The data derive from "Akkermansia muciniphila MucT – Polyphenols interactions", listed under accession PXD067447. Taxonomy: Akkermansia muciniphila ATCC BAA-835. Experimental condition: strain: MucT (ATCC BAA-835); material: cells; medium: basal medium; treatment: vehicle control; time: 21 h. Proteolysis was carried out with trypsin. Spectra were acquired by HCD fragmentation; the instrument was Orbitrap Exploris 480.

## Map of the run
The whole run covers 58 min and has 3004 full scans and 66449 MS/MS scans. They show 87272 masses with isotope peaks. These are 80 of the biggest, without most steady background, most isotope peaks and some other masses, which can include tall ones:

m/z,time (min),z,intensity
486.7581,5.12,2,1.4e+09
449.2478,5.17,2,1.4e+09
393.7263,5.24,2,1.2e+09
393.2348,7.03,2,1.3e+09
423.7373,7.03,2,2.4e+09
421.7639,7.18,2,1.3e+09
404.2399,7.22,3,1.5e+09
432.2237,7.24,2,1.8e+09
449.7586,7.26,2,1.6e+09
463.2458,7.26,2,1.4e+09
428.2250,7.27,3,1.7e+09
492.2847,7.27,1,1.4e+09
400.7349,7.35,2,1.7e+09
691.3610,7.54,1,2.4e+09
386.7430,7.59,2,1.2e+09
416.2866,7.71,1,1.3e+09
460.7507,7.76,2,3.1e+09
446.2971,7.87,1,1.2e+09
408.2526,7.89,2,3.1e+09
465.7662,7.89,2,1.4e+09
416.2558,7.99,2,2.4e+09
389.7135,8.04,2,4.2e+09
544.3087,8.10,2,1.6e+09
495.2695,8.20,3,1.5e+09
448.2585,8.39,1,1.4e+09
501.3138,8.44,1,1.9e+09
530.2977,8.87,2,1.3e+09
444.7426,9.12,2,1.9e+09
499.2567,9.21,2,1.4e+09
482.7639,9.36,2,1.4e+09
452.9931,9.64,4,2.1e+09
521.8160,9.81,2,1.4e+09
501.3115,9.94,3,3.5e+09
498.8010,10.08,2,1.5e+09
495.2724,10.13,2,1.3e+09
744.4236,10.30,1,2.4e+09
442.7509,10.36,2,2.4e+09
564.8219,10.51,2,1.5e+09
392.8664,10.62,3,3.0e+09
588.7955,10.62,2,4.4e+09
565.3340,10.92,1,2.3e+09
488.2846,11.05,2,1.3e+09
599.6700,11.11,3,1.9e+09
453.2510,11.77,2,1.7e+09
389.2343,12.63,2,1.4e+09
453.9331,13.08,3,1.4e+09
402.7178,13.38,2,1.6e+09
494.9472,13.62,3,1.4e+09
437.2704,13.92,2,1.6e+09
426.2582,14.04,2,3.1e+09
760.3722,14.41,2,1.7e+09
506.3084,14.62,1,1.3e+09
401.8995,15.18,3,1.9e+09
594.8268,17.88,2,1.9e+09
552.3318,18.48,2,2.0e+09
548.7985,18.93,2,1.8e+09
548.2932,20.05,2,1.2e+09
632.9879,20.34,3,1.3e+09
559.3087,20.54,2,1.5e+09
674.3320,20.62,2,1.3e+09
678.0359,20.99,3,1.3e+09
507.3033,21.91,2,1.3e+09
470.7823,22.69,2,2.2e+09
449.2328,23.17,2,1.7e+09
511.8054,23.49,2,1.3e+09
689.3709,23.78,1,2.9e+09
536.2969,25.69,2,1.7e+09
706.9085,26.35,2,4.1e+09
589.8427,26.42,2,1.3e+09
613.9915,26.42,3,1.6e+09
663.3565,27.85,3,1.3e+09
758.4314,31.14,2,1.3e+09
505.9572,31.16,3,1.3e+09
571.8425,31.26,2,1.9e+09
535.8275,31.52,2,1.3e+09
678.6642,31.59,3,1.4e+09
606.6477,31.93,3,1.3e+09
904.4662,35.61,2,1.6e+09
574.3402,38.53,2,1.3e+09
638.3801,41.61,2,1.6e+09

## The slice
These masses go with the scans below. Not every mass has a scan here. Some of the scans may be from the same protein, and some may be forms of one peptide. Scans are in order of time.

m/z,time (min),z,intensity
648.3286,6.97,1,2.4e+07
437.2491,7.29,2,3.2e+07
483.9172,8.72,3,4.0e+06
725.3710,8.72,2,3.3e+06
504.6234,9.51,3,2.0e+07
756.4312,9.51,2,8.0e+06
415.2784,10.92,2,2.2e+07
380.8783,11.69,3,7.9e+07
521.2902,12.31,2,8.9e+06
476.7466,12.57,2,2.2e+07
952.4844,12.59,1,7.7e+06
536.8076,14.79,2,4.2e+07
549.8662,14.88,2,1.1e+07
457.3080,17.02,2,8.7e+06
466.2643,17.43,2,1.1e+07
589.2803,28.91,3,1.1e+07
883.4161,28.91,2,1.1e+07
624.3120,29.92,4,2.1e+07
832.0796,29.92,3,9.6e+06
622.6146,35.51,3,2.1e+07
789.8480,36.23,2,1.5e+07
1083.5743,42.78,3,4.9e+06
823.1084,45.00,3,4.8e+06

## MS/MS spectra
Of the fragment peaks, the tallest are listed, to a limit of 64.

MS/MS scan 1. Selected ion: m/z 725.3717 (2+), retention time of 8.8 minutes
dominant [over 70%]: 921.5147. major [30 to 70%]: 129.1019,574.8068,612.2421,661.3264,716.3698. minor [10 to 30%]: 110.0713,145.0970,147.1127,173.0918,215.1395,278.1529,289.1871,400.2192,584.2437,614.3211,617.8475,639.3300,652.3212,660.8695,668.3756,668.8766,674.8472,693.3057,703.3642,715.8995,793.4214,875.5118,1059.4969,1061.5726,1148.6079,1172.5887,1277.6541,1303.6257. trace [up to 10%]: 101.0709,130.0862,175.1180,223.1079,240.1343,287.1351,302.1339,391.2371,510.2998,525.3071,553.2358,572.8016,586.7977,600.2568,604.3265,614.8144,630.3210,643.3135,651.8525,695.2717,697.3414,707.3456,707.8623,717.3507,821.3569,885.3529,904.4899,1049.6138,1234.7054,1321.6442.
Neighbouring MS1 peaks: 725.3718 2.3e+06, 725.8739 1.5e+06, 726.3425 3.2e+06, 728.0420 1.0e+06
Explained peaks: 716.3698 = precursor-H2O^2, 129.1019 = y_1-H2O, 574.8068 = y_10^2, 639.3300 = y_11^2, 652.3212 = b_12^2, 173.0918 = b_2, 1059.4969 = b_10, 145.0970 = a_2, 1148.6079 = y_10, 147.1127 = y_1, 278.1529 = y_2, 1277.6541 = y_11, 674.8472 = y_12^2, 1303.6257 = b_12, 1061.5726 = y_9, 1172.5887 = b_11, 875.5118 = y_7, 586.7977 = b_11^2, 302.1339 = b_3, 643.3135 = b_12-H2O^2, 630.3210 = y_11-H2O^2, 391.2371 = y_3, 130.0862 = y_1-NH3
Suggested sequence: TAESGEKRAELMK, near certain
Source protein: Thioredoxin domain-containing protein (Amuc_1635, B2UM11)

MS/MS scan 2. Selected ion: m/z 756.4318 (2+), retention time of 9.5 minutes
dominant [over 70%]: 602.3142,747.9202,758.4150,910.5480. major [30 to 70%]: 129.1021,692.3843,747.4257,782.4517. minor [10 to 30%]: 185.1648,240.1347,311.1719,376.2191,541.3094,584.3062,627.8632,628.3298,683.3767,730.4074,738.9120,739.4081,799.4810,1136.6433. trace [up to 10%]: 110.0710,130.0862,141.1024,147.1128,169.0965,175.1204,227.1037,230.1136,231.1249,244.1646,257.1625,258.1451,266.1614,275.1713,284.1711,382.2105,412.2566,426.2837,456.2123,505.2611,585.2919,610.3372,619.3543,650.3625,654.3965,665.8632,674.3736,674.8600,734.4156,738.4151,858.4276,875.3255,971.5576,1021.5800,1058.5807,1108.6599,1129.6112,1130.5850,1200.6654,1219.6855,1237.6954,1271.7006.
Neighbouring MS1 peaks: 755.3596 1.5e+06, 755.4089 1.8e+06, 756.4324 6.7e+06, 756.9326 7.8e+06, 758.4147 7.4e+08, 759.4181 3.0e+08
Explained peaks: 910.5480 = b_8, 602.3142 = y_5, 747.9202 = precursor-NH3^2, 747.4257 = precursor-H2O^2, 782.4517 = b_7, 129.1021 = y_1-H2O, 1136.6433 = b_10, 683.3767 = b_12^2, 376.2191 = y_3, 730.4074 = y_6, 584.3062 = y_5-H2O, 541.3094 = b_5, 185.1648 = a_2, 275.1713 = y_2, 674.8600 = b_12-NH3^2, 674.3736 = b_12-H2O^2, 147.1128 = y_1, 1237.6954 = b_11, 257.1625 = y_2-H2O, 654.3965 = b_6, 456.2123 = internal-PETQ, 585.2919 = y_5-NH3, 258.1451 = y_2-NH3, 426.2837 = b_4, 1219.6855 = b_11-H2O, 971.5576 = y_8, 130.0862 = y_1-NH3, 619.3543 = b_11^2, 227.1037 = internal-PE, 610.3372 = b_11-H2O^2, 230.1136 = internal-TQ, 505.2611 = y_4
Suggested sequence: LVGRDLQKPETQK, near certain
Source protein: Thioredoxin domain-containing protein (Amuc_1635, B2UM11)

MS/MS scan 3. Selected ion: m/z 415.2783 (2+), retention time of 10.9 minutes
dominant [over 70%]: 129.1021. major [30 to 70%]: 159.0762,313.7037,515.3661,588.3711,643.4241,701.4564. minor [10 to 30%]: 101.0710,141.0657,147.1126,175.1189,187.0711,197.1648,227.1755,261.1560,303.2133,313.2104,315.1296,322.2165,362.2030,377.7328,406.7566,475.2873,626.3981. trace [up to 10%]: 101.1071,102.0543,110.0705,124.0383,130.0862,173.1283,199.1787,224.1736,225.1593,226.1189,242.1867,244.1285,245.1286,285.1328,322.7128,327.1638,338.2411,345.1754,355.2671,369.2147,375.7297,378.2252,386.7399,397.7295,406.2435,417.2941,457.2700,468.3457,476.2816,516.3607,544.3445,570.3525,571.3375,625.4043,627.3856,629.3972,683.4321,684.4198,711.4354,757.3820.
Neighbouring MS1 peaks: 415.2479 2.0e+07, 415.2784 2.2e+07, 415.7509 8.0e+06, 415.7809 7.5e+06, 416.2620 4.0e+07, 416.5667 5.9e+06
Explained peaks: 129.1021 = y_1-H2O, 588.3711 = y_5, 701.4564 = y_6, 475.2873 = y_4, 362.2030 = y_3, 261.1560 = y_2, 147.1126 = y_1, 244.1285 = y_2-NH3, 225.1593 = b_2-NH3, 101.1071 = a_1, 130.0862 = y_1-NH3, 345.1754 = y_3-NH3, 242.1867 = b_2, 684.4198 = y_6-NH3, 355.2671 = b_3, 571.3375 = y_5-NH3, 224.1736 = b_2-H2O, 570.3525 = y_5-H2O, 338.2411 = b_3-NH3, 457.2700 = y_4-H2O
Suggested sequence: KLILTNK, near certain
Source protein: YidE/YbjL duplication (Amuc_0856, B2UQF4)

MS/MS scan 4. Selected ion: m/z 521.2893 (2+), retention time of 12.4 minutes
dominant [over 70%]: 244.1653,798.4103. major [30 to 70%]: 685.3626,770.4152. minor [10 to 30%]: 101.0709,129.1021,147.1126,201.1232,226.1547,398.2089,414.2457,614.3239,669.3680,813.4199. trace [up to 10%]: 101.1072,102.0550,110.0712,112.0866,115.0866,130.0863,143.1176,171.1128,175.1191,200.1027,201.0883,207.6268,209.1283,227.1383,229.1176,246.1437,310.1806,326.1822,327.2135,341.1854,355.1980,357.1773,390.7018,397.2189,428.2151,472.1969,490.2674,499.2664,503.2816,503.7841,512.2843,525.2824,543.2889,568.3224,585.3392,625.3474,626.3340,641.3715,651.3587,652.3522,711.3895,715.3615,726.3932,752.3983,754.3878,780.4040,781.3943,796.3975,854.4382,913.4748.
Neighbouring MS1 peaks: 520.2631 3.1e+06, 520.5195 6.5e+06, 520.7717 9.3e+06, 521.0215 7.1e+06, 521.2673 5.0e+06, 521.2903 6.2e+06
Explained peaks: no ion series assigned
Suggested sequence: no confident match

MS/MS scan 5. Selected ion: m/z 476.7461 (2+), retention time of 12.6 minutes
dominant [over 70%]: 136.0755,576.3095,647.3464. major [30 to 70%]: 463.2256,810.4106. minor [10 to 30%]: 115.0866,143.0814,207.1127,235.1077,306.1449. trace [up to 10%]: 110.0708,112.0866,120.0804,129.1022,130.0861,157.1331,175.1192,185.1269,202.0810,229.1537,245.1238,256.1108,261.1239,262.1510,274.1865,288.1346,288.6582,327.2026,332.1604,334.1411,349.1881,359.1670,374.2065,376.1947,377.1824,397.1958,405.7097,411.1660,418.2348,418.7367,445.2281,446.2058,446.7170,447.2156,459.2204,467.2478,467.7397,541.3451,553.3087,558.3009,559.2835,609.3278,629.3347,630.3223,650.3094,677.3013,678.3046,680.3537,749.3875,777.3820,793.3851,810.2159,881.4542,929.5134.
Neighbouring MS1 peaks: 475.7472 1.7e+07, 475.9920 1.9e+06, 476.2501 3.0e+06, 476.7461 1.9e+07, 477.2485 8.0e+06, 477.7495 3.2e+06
Explained peaks: 136.0755 = imm. Y, 647.3464 = y_6, 576.3095 = y_5, 463.2256 = y_4, 810.4106 = y_7, 306.1449 = b_3, 207.1127 = internal-AY-CO, 235.1077 = internal-AY, 115.0866 = a_2, 143.0814 = b_2, 376.1947 = y_3, 377.1824 = b_4, 175.1192 = y_1, 881.4542 = y_8, 467.7397 = precursor-H2O^2, 559.2835 = b_6-H2O, 349.1881 = a_4, 630.3223 = y_6-NH3, 629.3347 = y_6-H2O, 288.6582 = y_5^2, 558.3009 = y_5-H2O, 262.1510 = y_2, 793.3851 = y_7-NH3, 405.7097 = y_7^2, 245.1238 = y_2-NH3, 202.0810 = internal-SN, 185.1269 = internal-AL, 397.1958 = y_7-NH3^2, 157.1331 = internal-AL-CO, 288.1346 = b_3-H2O, 112.0866 = imm. R-NH3
Suggested sequence: AAYALSNSR, near certain
Source protein: Thioredoxin domain-containing protein (Amuc_1635, B2UM11)

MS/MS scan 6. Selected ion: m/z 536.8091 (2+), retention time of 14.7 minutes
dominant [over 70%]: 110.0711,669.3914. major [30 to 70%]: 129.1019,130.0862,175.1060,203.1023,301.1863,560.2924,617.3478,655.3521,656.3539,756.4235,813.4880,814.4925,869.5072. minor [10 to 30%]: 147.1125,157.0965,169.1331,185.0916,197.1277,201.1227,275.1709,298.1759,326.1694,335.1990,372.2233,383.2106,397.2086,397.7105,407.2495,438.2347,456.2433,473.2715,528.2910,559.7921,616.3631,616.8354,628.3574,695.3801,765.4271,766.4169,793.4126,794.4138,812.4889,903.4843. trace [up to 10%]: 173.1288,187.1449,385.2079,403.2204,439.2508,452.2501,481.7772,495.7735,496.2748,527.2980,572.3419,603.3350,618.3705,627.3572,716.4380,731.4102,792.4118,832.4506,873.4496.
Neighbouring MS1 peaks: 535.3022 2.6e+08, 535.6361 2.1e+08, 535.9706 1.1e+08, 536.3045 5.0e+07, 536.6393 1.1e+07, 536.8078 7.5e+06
Explained peaks: no ion series assigned
Suggested sequence: unassigned
Part of the spectrum fits: REALGQHPVEIVGAK, charge 3, m/z 535.30; its peaks: 147.1125 = y_1, 275.1709 = y_3, 616.3631 = y_6, 655.3521 = b_6, 792.4118 = b_7, 812.4889 = y_8

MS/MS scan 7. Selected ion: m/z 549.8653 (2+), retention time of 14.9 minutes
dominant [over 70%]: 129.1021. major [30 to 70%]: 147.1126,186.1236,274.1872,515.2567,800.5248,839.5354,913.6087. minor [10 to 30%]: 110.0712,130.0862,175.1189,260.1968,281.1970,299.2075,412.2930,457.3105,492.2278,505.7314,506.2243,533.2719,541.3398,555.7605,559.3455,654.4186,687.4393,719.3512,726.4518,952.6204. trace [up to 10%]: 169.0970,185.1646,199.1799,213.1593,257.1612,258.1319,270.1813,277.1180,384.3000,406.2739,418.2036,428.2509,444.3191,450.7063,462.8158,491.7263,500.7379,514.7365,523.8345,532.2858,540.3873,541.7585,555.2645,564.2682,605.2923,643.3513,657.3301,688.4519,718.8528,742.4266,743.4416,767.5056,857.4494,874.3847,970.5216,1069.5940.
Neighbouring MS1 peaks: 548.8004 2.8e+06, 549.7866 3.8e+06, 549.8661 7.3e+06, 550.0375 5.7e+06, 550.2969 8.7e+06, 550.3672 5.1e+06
Explained peaks: 129.1021 = y_1-H2O, 800.5248 = y_7, 913.6087 = y_8, 839.5354 = b_8, 186.1236 = b_2, 147.1126 = y_1, 687.4393 = y_6, 952.6204 = b_9, 299.2075 = b_3, 260.1968 = y_2, 541.3398 = y_5-H2O, 281.1970 = b_3-H2O, 130.0862 = y_1-NH3, 559.3455 = y_5, 457.3105 = y_8^2, 726.4518 = b_7, 412.2930 = b_4, 444.3191 = y_4, 428.2509 = internal-LKDA, 169.0970 = b_2-NH3, 384.3000 = a_4, 540.3873 = b_5
Suggested sequence: GKLLKDAIIK, near certain
Source protein: Thioredoxin domain-containing protein (Amuc_1635, B2UM11)
Further peaks fit a co-eluting peptide: QSGGRGQYGHVVIDVKPNER, charge 4, m/z 549.79; its peaks: 175.1189 = y_1, 418.2036 = y_3, 515.2567 = y_4, 643.3513 = y_5, 742.4266 = y_6, 857.4494 = y_7, 1069.5940 = y_9

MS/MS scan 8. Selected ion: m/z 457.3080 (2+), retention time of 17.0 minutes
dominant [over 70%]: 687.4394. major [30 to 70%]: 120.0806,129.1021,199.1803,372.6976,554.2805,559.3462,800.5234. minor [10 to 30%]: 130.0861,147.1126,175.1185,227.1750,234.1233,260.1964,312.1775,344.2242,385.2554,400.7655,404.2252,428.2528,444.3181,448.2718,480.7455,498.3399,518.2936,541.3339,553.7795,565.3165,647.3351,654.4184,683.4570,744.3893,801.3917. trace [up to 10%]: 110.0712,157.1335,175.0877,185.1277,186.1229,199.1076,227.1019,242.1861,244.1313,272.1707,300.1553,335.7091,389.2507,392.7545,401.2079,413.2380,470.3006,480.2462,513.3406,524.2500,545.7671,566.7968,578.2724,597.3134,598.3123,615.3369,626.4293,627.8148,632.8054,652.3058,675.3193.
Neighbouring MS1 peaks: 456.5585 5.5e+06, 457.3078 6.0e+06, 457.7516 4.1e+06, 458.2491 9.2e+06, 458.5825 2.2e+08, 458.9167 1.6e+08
Compared with scan 7, the neutral mass is about 185.11 Da lighter. The peaks in common include that scan's y_1, y_2, y_4, y_5, y_6 and y_7. Shifted by that mass: scan 7's b_4 to 227.1750 (b_2 here), b_7 to 541.3339 (b_5 here), b_8 to 654.4184 (b_6 here).
Explained peaks: 687.4394 = y_6, 129.1021 = y_1-H2O, 199.1803 = a_2, 800.5234 = y_7, 559.3462 = y_5, 541.3339 = b_5, 147.1126 = y_1, 400.7655 = y_7^2, 654.4184 = b_6, 428.2528 = internal-LKDA, 344.2242 = y_6^2, 130.0861 = y_1-NH3, 444.3181 = y_4, 227.1750 = b_2, 260.1964 = y_2, 300.1553 = internal-DAI, 513.3406 = a_5, 335.7091 = y_6-NH3^2, 242.1861 = y_2-H2O, 470.3006 = b_4, 413.2380 = internal-DAII
Suggested sequence: LLKDAIIK, near certain
Source protein: Thioredoxin domain-containing protein (Amuc_1635, B2UM11)
Further peaks fit a co-eluting peptide: LGPEEITR, charge 2, m/z 457.75; its peaks: 175.1185 = y_1, 389.2507 = y_3, 518.2936 = y_4, 647.3351 = y_5, 744.3893 = y_6

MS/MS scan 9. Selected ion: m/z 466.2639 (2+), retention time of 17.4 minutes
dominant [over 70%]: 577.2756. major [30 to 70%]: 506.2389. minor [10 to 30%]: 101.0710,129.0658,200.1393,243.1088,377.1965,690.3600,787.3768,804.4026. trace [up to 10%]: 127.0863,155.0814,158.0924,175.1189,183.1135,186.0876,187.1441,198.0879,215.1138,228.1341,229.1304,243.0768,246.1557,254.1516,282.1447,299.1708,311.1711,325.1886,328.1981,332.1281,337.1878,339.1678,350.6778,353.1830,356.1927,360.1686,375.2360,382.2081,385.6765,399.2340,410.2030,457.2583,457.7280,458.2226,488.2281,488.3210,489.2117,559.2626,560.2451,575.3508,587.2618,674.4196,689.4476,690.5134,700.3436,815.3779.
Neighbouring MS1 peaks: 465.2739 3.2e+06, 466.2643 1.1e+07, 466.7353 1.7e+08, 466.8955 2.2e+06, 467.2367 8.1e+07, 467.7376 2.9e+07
Explained peaks: 101.0710 = a_1, 175.1189 = y_1, 575.3508 = y_5, 457.2583 = precursor-H2O^2, 674.4196 = y_6, 339.1678 = b_3-H2O, 375.2360 = y_3, 158.0924 = y_1-NH3, 488.3210 = y_4
Suggested sequence: QEVSIISR, very likely
Source protein: YidE/YbjL duplication (Amuc_0856, B2UQF4)
Further peaks fit a co-eluting peptide: GANLAEMAR, charge 2, m/z 466.74; its peaks: 129.0658 = b_2, 243.1088 = b_3, 246.1557 = y_2, 356.1927 = b_4, 377.1965 = y_3, 506.2389 = y_4, 577.2756 = y_5, 690.3600 = y_6, 804.4026 = y_7

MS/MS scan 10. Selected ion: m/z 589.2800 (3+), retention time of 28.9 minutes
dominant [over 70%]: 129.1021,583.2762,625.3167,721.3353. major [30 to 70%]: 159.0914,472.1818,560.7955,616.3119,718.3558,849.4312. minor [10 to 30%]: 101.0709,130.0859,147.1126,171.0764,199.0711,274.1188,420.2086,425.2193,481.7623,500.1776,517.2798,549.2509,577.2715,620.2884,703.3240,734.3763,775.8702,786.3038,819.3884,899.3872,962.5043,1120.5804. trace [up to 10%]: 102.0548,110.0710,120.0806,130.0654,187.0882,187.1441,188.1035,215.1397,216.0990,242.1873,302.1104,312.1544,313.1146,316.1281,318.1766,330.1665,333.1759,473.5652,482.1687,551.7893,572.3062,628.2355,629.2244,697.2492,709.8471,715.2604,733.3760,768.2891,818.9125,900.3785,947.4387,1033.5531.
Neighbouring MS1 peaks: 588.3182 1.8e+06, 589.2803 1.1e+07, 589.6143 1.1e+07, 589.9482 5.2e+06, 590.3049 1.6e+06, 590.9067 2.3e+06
Explained peaks: 583.2762 = precursor-H2O^3, 721.3353 = y_7, 129.1021 = y_1-H2O, 625.3167 = y_12^2, 560.7955 = y_11^2, 159.0914 = imm. W, 849.4312 = y_8, 616.3119 = y_12-H2O^2, 718.3558 = y_13^2, 620.2884 = y_6, 775.8702 = y_14^2, 420.2086 = y_4, 786.3038 = b_7-H2O, 819.3884 = y_15^2, 147.1126 = y_1, 899.3872 = b_8-H2O, 425.2193 = y_8^2, 101.0709 = a_1, 500.1776 = b_4-NH3, 549.2509 = y_5, 1120.5804 = y_11, 517.2798 = y_10^2, 703.3240 = y_7-H2O, 130.0859 = y_1-NH3, 199.0711 = b_2-NH3, 481.7623 = y_9^2, 628.2355 = b_5-H2O, 1033.5531 = y_10, 900.3785 = b_8-NH3, 333.1759 = y_3, 551.7893 = y_11-H2O^2, 629.2244 = b_5-NH3, 242.1873 = internal-LK, 188.1035 = a_2, 102.0548 = imm. E, 709.8471 = y_13-NH3^2, 316.1281 = internal-WE, 216.0990 = b_2, 313.1146 = b_3-H2O
Suggested sequence: QSDWESALKTAESGEK, near certain
Source protein: Thioredoxin domain-containing protein (Amuc_1635, B2UM11)

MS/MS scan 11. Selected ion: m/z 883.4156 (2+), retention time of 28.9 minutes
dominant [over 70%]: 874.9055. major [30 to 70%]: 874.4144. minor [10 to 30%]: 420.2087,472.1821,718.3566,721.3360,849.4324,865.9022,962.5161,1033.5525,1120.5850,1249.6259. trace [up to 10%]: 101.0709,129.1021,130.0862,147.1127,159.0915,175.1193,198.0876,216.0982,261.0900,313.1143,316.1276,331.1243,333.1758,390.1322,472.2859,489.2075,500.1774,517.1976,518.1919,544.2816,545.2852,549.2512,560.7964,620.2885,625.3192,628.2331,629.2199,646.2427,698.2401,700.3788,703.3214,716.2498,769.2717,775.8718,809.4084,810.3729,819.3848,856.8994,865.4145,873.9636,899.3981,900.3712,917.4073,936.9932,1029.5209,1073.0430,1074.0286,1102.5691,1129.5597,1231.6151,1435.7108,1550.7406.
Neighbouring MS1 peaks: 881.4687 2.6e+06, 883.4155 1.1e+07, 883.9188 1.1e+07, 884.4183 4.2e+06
Same neutral mass as scan 10, in a different charge state and at about the same time. Shared peaks include that scan's y_8, y_10, y_11, y_11^2, y_12^2, y_13^2, y_14^2 and y_15^2.
Explained peaks: 874.9055 = precursor-NH3^2, 874.4144 = precursor-H2O^2, 1120.5850 = y_11, 721.3360 = y_7, 849.4324 = y_8, 420.2087 = y_4, 962.5161 = y_9, 1249.6259 = y_12, 718.3566 = y_13^2, 1033.5525 = y_10, 129.1021 = y_1-H2O, 500.1774 = b_4-NH3, 775.8718 = y_14^2, 819.3848 = y_15^2, 331.1243 = b_3, 620.2885 = y_6, 159.0915 = imm. W, 147.1127 = y_1, 216.0982 = b_2, 629.2199 = b_5-NH3, 549.2512 = y_5, 1435.7108 = y_13, 313.1143 = b_3-H2O, 560.7964 = y_11^2, 333.1758 = y_3, 1550.7406 = y_14, 628.2331 = b_5-H2O, 646.2427 = b_5, 703.3214 = y_7-H2O, 130.0862 = y_1-NH3, 625.3192 = y_12^2, 316.1276 = internal-WE, 1102.5691 = y_11-H2O, 899.3981 = b_8-H2O, 518.1919 = internal-SDWE, 198.0876 = b_2-H2O, 1231.6151 = y_12-H2O, 101.0709 = a_1, 917.4073 = b_8, 900.3712 = b_8-NH3, 716.2498 = b_6-NH3
Suggested sequence: QSDWESALKTAESGEK, near certain
Source protein: Thioredoxin domain-containing protein (Amuc_1635, B2UM11)

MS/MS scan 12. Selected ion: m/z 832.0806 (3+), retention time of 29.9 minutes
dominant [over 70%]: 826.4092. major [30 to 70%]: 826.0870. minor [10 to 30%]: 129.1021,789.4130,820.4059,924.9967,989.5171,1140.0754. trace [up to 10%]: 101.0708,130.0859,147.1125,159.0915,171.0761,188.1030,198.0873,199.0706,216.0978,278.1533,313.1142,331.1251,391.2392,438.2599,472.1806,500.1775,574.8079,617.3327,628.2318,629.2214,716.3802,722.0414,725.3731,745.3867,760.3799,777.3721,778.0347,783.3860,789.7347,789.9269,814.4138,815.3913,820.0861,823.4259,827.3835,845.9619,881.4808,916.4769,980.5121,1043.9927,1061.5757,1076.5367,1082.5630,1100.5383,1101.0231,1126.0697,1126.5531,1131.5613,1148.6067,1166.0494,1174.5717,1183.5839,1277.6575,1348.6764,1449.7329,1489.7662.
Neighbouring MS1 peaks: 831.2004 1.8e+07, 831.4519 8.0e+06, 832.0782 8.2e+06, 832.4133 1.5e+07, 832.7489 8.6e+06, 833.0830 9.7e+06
Against scan 10, the neutral mass is about 728.40 Da heavier. Recurring here: scan 10's b_2 and y_1. Shifted by that mass: that scan's y_3 to 1061.5757 (y_9 here), y_4 to 1148.6067 (y_10 here), y_5 to 1277.6575 (y_11 here), y_6 to 1348.6764 (y_12 here), y_7 to 1449.7329 (y_13 here).
Explained peaks: 826.4092 = precursor-NH3^3, 924.9967 = y_17^2, 989.5171 = y_18^2, 129.1021 = y_1-H2O, 789.4130 = y_14^2, 1140.0754 = y_20^2, 1082.5630 = y_19^2, 147.1125 = y_1, 845.9619 = y_15^2, 1183.5839 = y_21^2, 881.4808 = y_16^2, 725.3731 = y_13^2, 159.0915 = imm. W, 500.1775 = b_4-NH3, 1166.0494 = b_21-NH3^2, 216.0978 = b_2, 101.0708 = a_1, 331.1251 = b_3, 574.8079 = y_10^2, 130.0859 = y_1-NH3, 313.1142 = b_3-H2O, 722.0414 = y_19^3, 1174.5717 = b_21^2, 278.1533 = y_2, 1148.6067 = y_10, 916.4769 = y_17-NH3^2, 1100.5383 = b_20-NH3^2, 980.5121 = y_18-H2O^2, 629.2214 = b_5-NH3, 760.3799 = y_20^3, 438.2599 = y_7^2, 1449.7329 = y_13, 188.1030 = a_2, 198.0873 = b_2-H2O, 1061.5757 = y_9, 391.2392 = y_3, 1277.6575 = y_11, 1348.6764 = y_12, 1043.9927 = b_19-NH3^2, 199.0706 = b_2-NH3, 628.2318 = b_5-H2O
Suggested sequence: QSDWESALKTAESGEKRAELMK, near certain
Source protein: Thioredoxin domain-containing protein (Amuc_1635, B2UM11)

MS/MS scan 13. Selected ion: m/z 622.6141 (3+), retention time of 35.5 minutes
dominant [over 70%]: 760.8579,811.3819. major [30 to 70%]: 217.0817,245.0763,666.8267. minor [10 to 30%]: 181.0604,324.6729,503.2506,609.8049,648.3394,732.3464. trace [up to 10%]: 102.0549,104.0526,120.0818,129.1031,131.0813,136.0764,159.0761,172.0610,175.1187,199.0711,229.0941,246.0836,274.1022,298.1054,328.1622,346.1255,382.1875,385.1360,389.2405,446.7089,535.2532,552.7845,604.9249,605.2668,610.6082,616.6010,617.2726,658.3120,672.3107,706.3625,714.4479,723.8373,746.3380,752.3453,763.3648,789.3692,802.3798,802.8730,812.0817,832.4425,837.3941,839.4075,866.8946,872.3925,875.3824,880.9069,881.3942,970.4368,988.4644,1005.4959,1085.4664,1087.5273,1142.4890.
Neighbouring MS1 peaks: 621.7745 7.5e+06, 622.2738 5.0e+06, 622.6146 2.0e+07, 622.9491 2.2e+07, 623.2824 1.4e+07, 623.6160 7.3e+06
Explained peaks: 811.3819 = y_13^2, 760.8579 = y_12^2, 217.0817 = a_2, 666.8267 = y_10^2, 245.0763 = b_2, 732.3464 = y_11^2, 648.3394 = y_4, 324.6729 = y_4^2, 609.8049 = y_9^2, 503.2506 = y_7^2, 552.7845 = y_8^2, 802.8730 = y_13-NH3^2, 988.4644 = y_7-NH3, 752.3453 = y_12-NH3^2, 104.0526 = imm. M, 175.1187 = y_1, 159.0761 = internal-TG, 658.3120 = y_10-NH3^2, 102.0549 = imm. E, 875.3824 = y_6-NH3, 802.3798 = y_13-H2O^2, 385.1360 = b_4-H2O, 723.8373 = y_11-NH3^2, 763.3648 = y_5, 131.0813 = internal-TG-CO, 229.0941 = internal-NN, 1005.4959 = y_7, 346.1255 = b_3, 866.8946 = y_14-H2O^2, 382.1875 = y_5^2, 746.3380 = y_5-NH3, 446.7089 = y_6^2, 328.1622 = internal-NNV, 1087.5273 = y_8-NH3
Suggested sequence: DETGMNNVLEDWRMR, near certain
Source protein: Thioredoxin domain-containing protein (Amuc_1635, B2UM11)

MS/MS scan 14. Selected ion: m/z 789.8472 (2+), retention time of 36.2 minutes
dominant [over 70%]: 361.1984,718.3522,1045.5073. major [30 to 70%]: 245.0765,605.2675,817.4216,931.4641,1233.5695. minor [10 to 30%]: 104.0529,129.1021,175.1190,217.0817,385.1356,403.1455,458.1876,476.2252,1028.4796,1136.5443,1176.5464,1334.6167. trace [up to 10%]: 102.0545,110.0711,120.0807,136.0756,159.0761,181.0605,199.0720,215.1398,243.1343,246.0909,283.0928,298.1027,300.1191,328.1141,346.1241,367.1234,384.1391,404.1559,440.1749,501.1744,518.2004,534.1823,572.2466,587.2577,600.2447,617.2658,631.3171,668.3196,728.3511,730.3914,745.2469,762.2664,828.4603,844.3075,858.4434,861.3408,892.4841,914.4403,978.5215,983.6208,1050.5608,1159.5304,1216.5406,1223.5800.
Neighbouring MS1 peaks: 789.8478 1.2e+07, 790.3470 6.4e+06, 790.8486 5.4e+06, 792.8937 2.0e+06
Against scan 13, the neutral mass is about 287.14 Da lighter. Recurring here: that scan's b_2, b_3 and y_1. Shifted by that mass: scan 13's y_4 to 361.1984 (y_2 here), y_5 to 476.2252 (y_3 here), y_7 to 718.3522 (y_5 here).
Explained peaks: 718.3522 = y_5, 361.1984 = y_2, 1045.5073 = y_8, 1233.5695 = y_10, 245.0765 = b_2, 605.2675 = y_4, 931.4641 = y_7, 817.4216 = y_6, 476.2252 = y_3, 217.0817 = a_2, 385.1356 = b_4-H2O, 1176.5464 = y_9, 175.1190 = y_1, 1334.6167 = y_11, 104.0529 = imm. M, 403.1455 = b_4, 1028.4796 = y_8-NH3, 346.1241 = b_3, 328.1141 = b_3-H2O, 745.2469 = b_7-NH3, 861.3408 = b_8, 1216.5406 = y_10-NH3, 844.3075 = b_8-NH3, 215.1398 = internal-LE-CO, 534.1823 = b_5, 762.2664 = b_7, 914.4403 = y_7-NH3, 1159.5304 = y_9-NH3, 587.2577 = y_4-H2O, 102.0545 = imm. E, 159.0761 = internal-TG, 246.0909 = internal-MN, 243.1343 = internal-LE
Suggested sequence: DETGMNNVLEDWR, near certain
Source protein: Thioredoxin domain-containing protein (Amuc_1635, B2UM11)

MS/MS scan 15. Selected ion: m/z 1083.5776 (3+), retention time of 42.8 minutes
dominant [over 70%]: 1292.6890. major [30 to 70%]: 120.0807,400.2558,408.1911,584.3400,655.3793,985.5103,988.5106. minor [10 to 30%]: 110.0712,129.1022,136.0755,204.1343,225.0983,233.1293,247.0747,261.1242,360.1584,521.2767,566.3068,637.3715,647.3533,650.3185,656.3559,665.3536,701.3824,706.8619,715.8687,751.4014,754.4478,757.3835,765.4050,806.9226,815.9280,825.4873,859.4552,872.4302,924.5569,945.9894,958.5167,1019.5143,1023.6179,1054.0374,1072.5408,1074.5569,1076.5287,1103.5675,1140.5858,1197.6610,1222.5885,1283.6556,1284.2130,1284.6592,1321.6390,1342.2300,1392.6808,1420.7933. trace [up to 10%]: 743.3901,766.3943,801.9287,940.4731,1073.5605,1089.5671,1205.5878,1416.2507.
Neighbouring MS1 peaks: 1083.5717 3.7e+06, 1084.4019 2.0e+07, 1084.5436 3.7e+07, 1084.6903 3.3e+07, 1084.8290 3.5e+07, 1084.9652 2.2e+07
Explained peaks: 1292.6890 = y_24^2, 120.0807 = imm. F, 665.3536 = b_6, 129.1022 = y_1-H2O, 701.3824 = y_6, 859.4552 = y_8, 958.5167 = y_9, 566.3068 = b_5, 1283.6556 = y_24-H2O^2, 647.3533 = b_6-H2O, 1342.2300 = y_25^2, 637.3715 = a_6
Suggested sequence: LGFTFVPTGETTLERNDVLTVVGTPENLTK, toss-up
Source protein: YidE/YbjL duplication (Amuc_0856, B2UQF4), if the peptide is right

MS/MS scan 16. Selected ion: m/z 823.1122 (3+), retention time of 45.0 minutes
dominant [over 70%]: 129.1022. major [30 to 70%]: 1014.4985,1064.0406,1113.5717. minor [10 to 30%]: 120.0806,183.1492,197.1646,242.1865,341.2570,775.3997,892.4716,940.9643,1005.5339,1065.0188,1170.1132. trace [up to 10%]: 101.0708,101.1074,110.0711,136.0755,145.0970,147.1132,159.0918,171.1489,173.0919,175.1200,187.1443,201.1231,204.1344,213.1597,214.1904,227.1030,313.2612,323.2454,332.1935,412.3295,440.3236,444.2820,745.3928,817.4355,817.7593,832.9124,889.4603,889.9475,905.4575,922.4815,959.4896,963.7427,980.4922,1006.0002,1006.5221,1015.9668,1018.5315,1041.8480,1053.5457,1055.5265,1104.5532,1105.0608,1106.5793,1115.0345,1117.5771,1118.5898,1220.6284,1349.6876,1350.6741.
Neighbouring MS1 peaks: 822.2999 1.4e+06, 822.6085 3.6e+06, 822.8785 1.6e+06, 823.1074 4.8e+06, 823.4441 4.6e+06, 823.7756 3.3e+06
Explained peaks: 129.1022 = y_1-H2O, 1113.5717 = y_20^2, 1014.4985 = y_18^2, 1064.0406 = y_19^2, 940.9643 = y_17^2, 1005.5339 = b_9, 1170.1132 = y_21^2, 120.0806 = imm. F, 892.4716 = y_8, 775.3997 = y_14^2, 341.2570 = b_3, 242.1865 = b_2, 440.3236 = b_4, 1220.6284 = y_11, 832.9124 = y_15^2, 889.4603 = y_16^2, 332.1935 = y_4, 204.1344 = y_2, 1349.6876 = y_12, 745.3928 = y_7, 1105.0608 = y_20-NH3^2, 412.3295 = a_4, 323.2454 = b_3-H2O, 1106.5793 = y_10, 313.2612 = a_3, 1006.0002 = y_18-NH3^2, 147.1132 = y_1, 1055.5265 = y_19-NH3^2, 213.1597 = internal-IV, 101.1074 = a_1, 817.4355 = precursor-NH3^3, 214.1904 = a_2, 201.1231 = internal-SL, 101.0708 = imm. Q, 1104.5532 = y_20-H2O^2
Suggested sequence: KIVVFCLDSLENTLFREQGAGK, very likely
Source protein: Thioredoxin domain-containing protein (Amuc_1635, B2UM11)

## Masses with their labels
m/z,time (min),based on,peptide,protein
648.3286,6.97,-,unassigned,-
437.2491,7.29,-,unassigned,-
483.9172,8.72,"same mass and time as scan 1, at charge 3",TAESGEKRAELMK,Thioredoxin domain-containing protein (B2UM11)
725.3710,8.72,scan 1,TAESGEKRAELMK,Thioredoxin domain-containing protein (B2UM11)
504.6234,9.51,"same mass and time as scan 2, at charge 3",LVGRDLQKPETQK,Thioredoxin domain-containing protein (B2UM11)
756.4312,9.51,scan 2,LVGRDLQKPETQK,Thioredoxin domain-containing protein (B2UM11)
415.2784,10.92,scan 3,KLILTNK,YidE/YbjL duplication (B2UQF4)
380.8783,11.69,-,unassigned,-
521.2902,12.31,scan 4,unassigned,-
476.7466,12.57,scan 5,AAYALSNSR,Thioredoxin domain-containing protein (B2UM11)
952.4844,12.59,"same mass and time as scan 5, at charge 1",AAYALSNSR,Thioredoxin domain-containing protein (B2UM11)
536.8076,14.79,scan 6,unassigned,-
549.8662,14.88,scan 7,GKLLKDAIIK,Thioredoxin domain-containing protein (B2UM11)
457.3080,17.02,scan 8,LLKDAIIK,Thioredoxin domain-containing protein (B2UM11)
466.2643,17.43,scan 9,QEVSIISR,YidE/YbjL duplication (B2UQF4)
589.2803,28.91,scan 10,QSDWESALKTAESGEK,Thioredoxin domain-containing protein (B2UM11)
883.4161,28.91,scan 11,QSDWESALKTAESGEK,Thioredoxin domain-containing protein (B2UM11)
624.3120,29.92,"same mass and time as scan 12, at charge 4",QSDWESALKTAESGEKRAELMK,Thioredoxin domain-containing protein (B2UM11)
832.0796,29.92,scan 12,QSDWESALKTAESGEKRAELMK,Thioredoxin domain-containing protein (B2UM11)
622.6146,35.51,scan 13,DETGMNNVLEDWRMR,Thioredoxin domain-containing protein (B2UM11)
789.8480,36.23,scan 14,DETGMNNVLEDWR,Thioredoxin domain-containing protein (B2UM11)
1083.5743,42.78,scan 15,LGFTFVPTGETTLERNDVLTVVGTPENLTK (uncertain),"YidE/YbjL duplication (B2UQF4), if the peptide is right"
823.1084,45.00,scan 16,KIVVFCLDSLENTLFREQGAGK,Thioredoxin domain-containing protein (B2UM11)

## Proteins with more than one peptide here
- Scans 1, 2, 5, 7, 8, 10, 11, 12, 13, 14 and 16: 10 peptides of Thioredoxin domain-containing protein (Amuc_1635, B2UM11). These scans cover residues 21-57, 72-84, 113-143 and 193-202 of its 432 residues.
- Scans 3 and 9: 2 peptides of YidE/YbjL duplication (Amuc_0856, B2UQF4). These scans cover residues 186-193 and 278-284 of its 537 residues. Scan 15 may belong here too.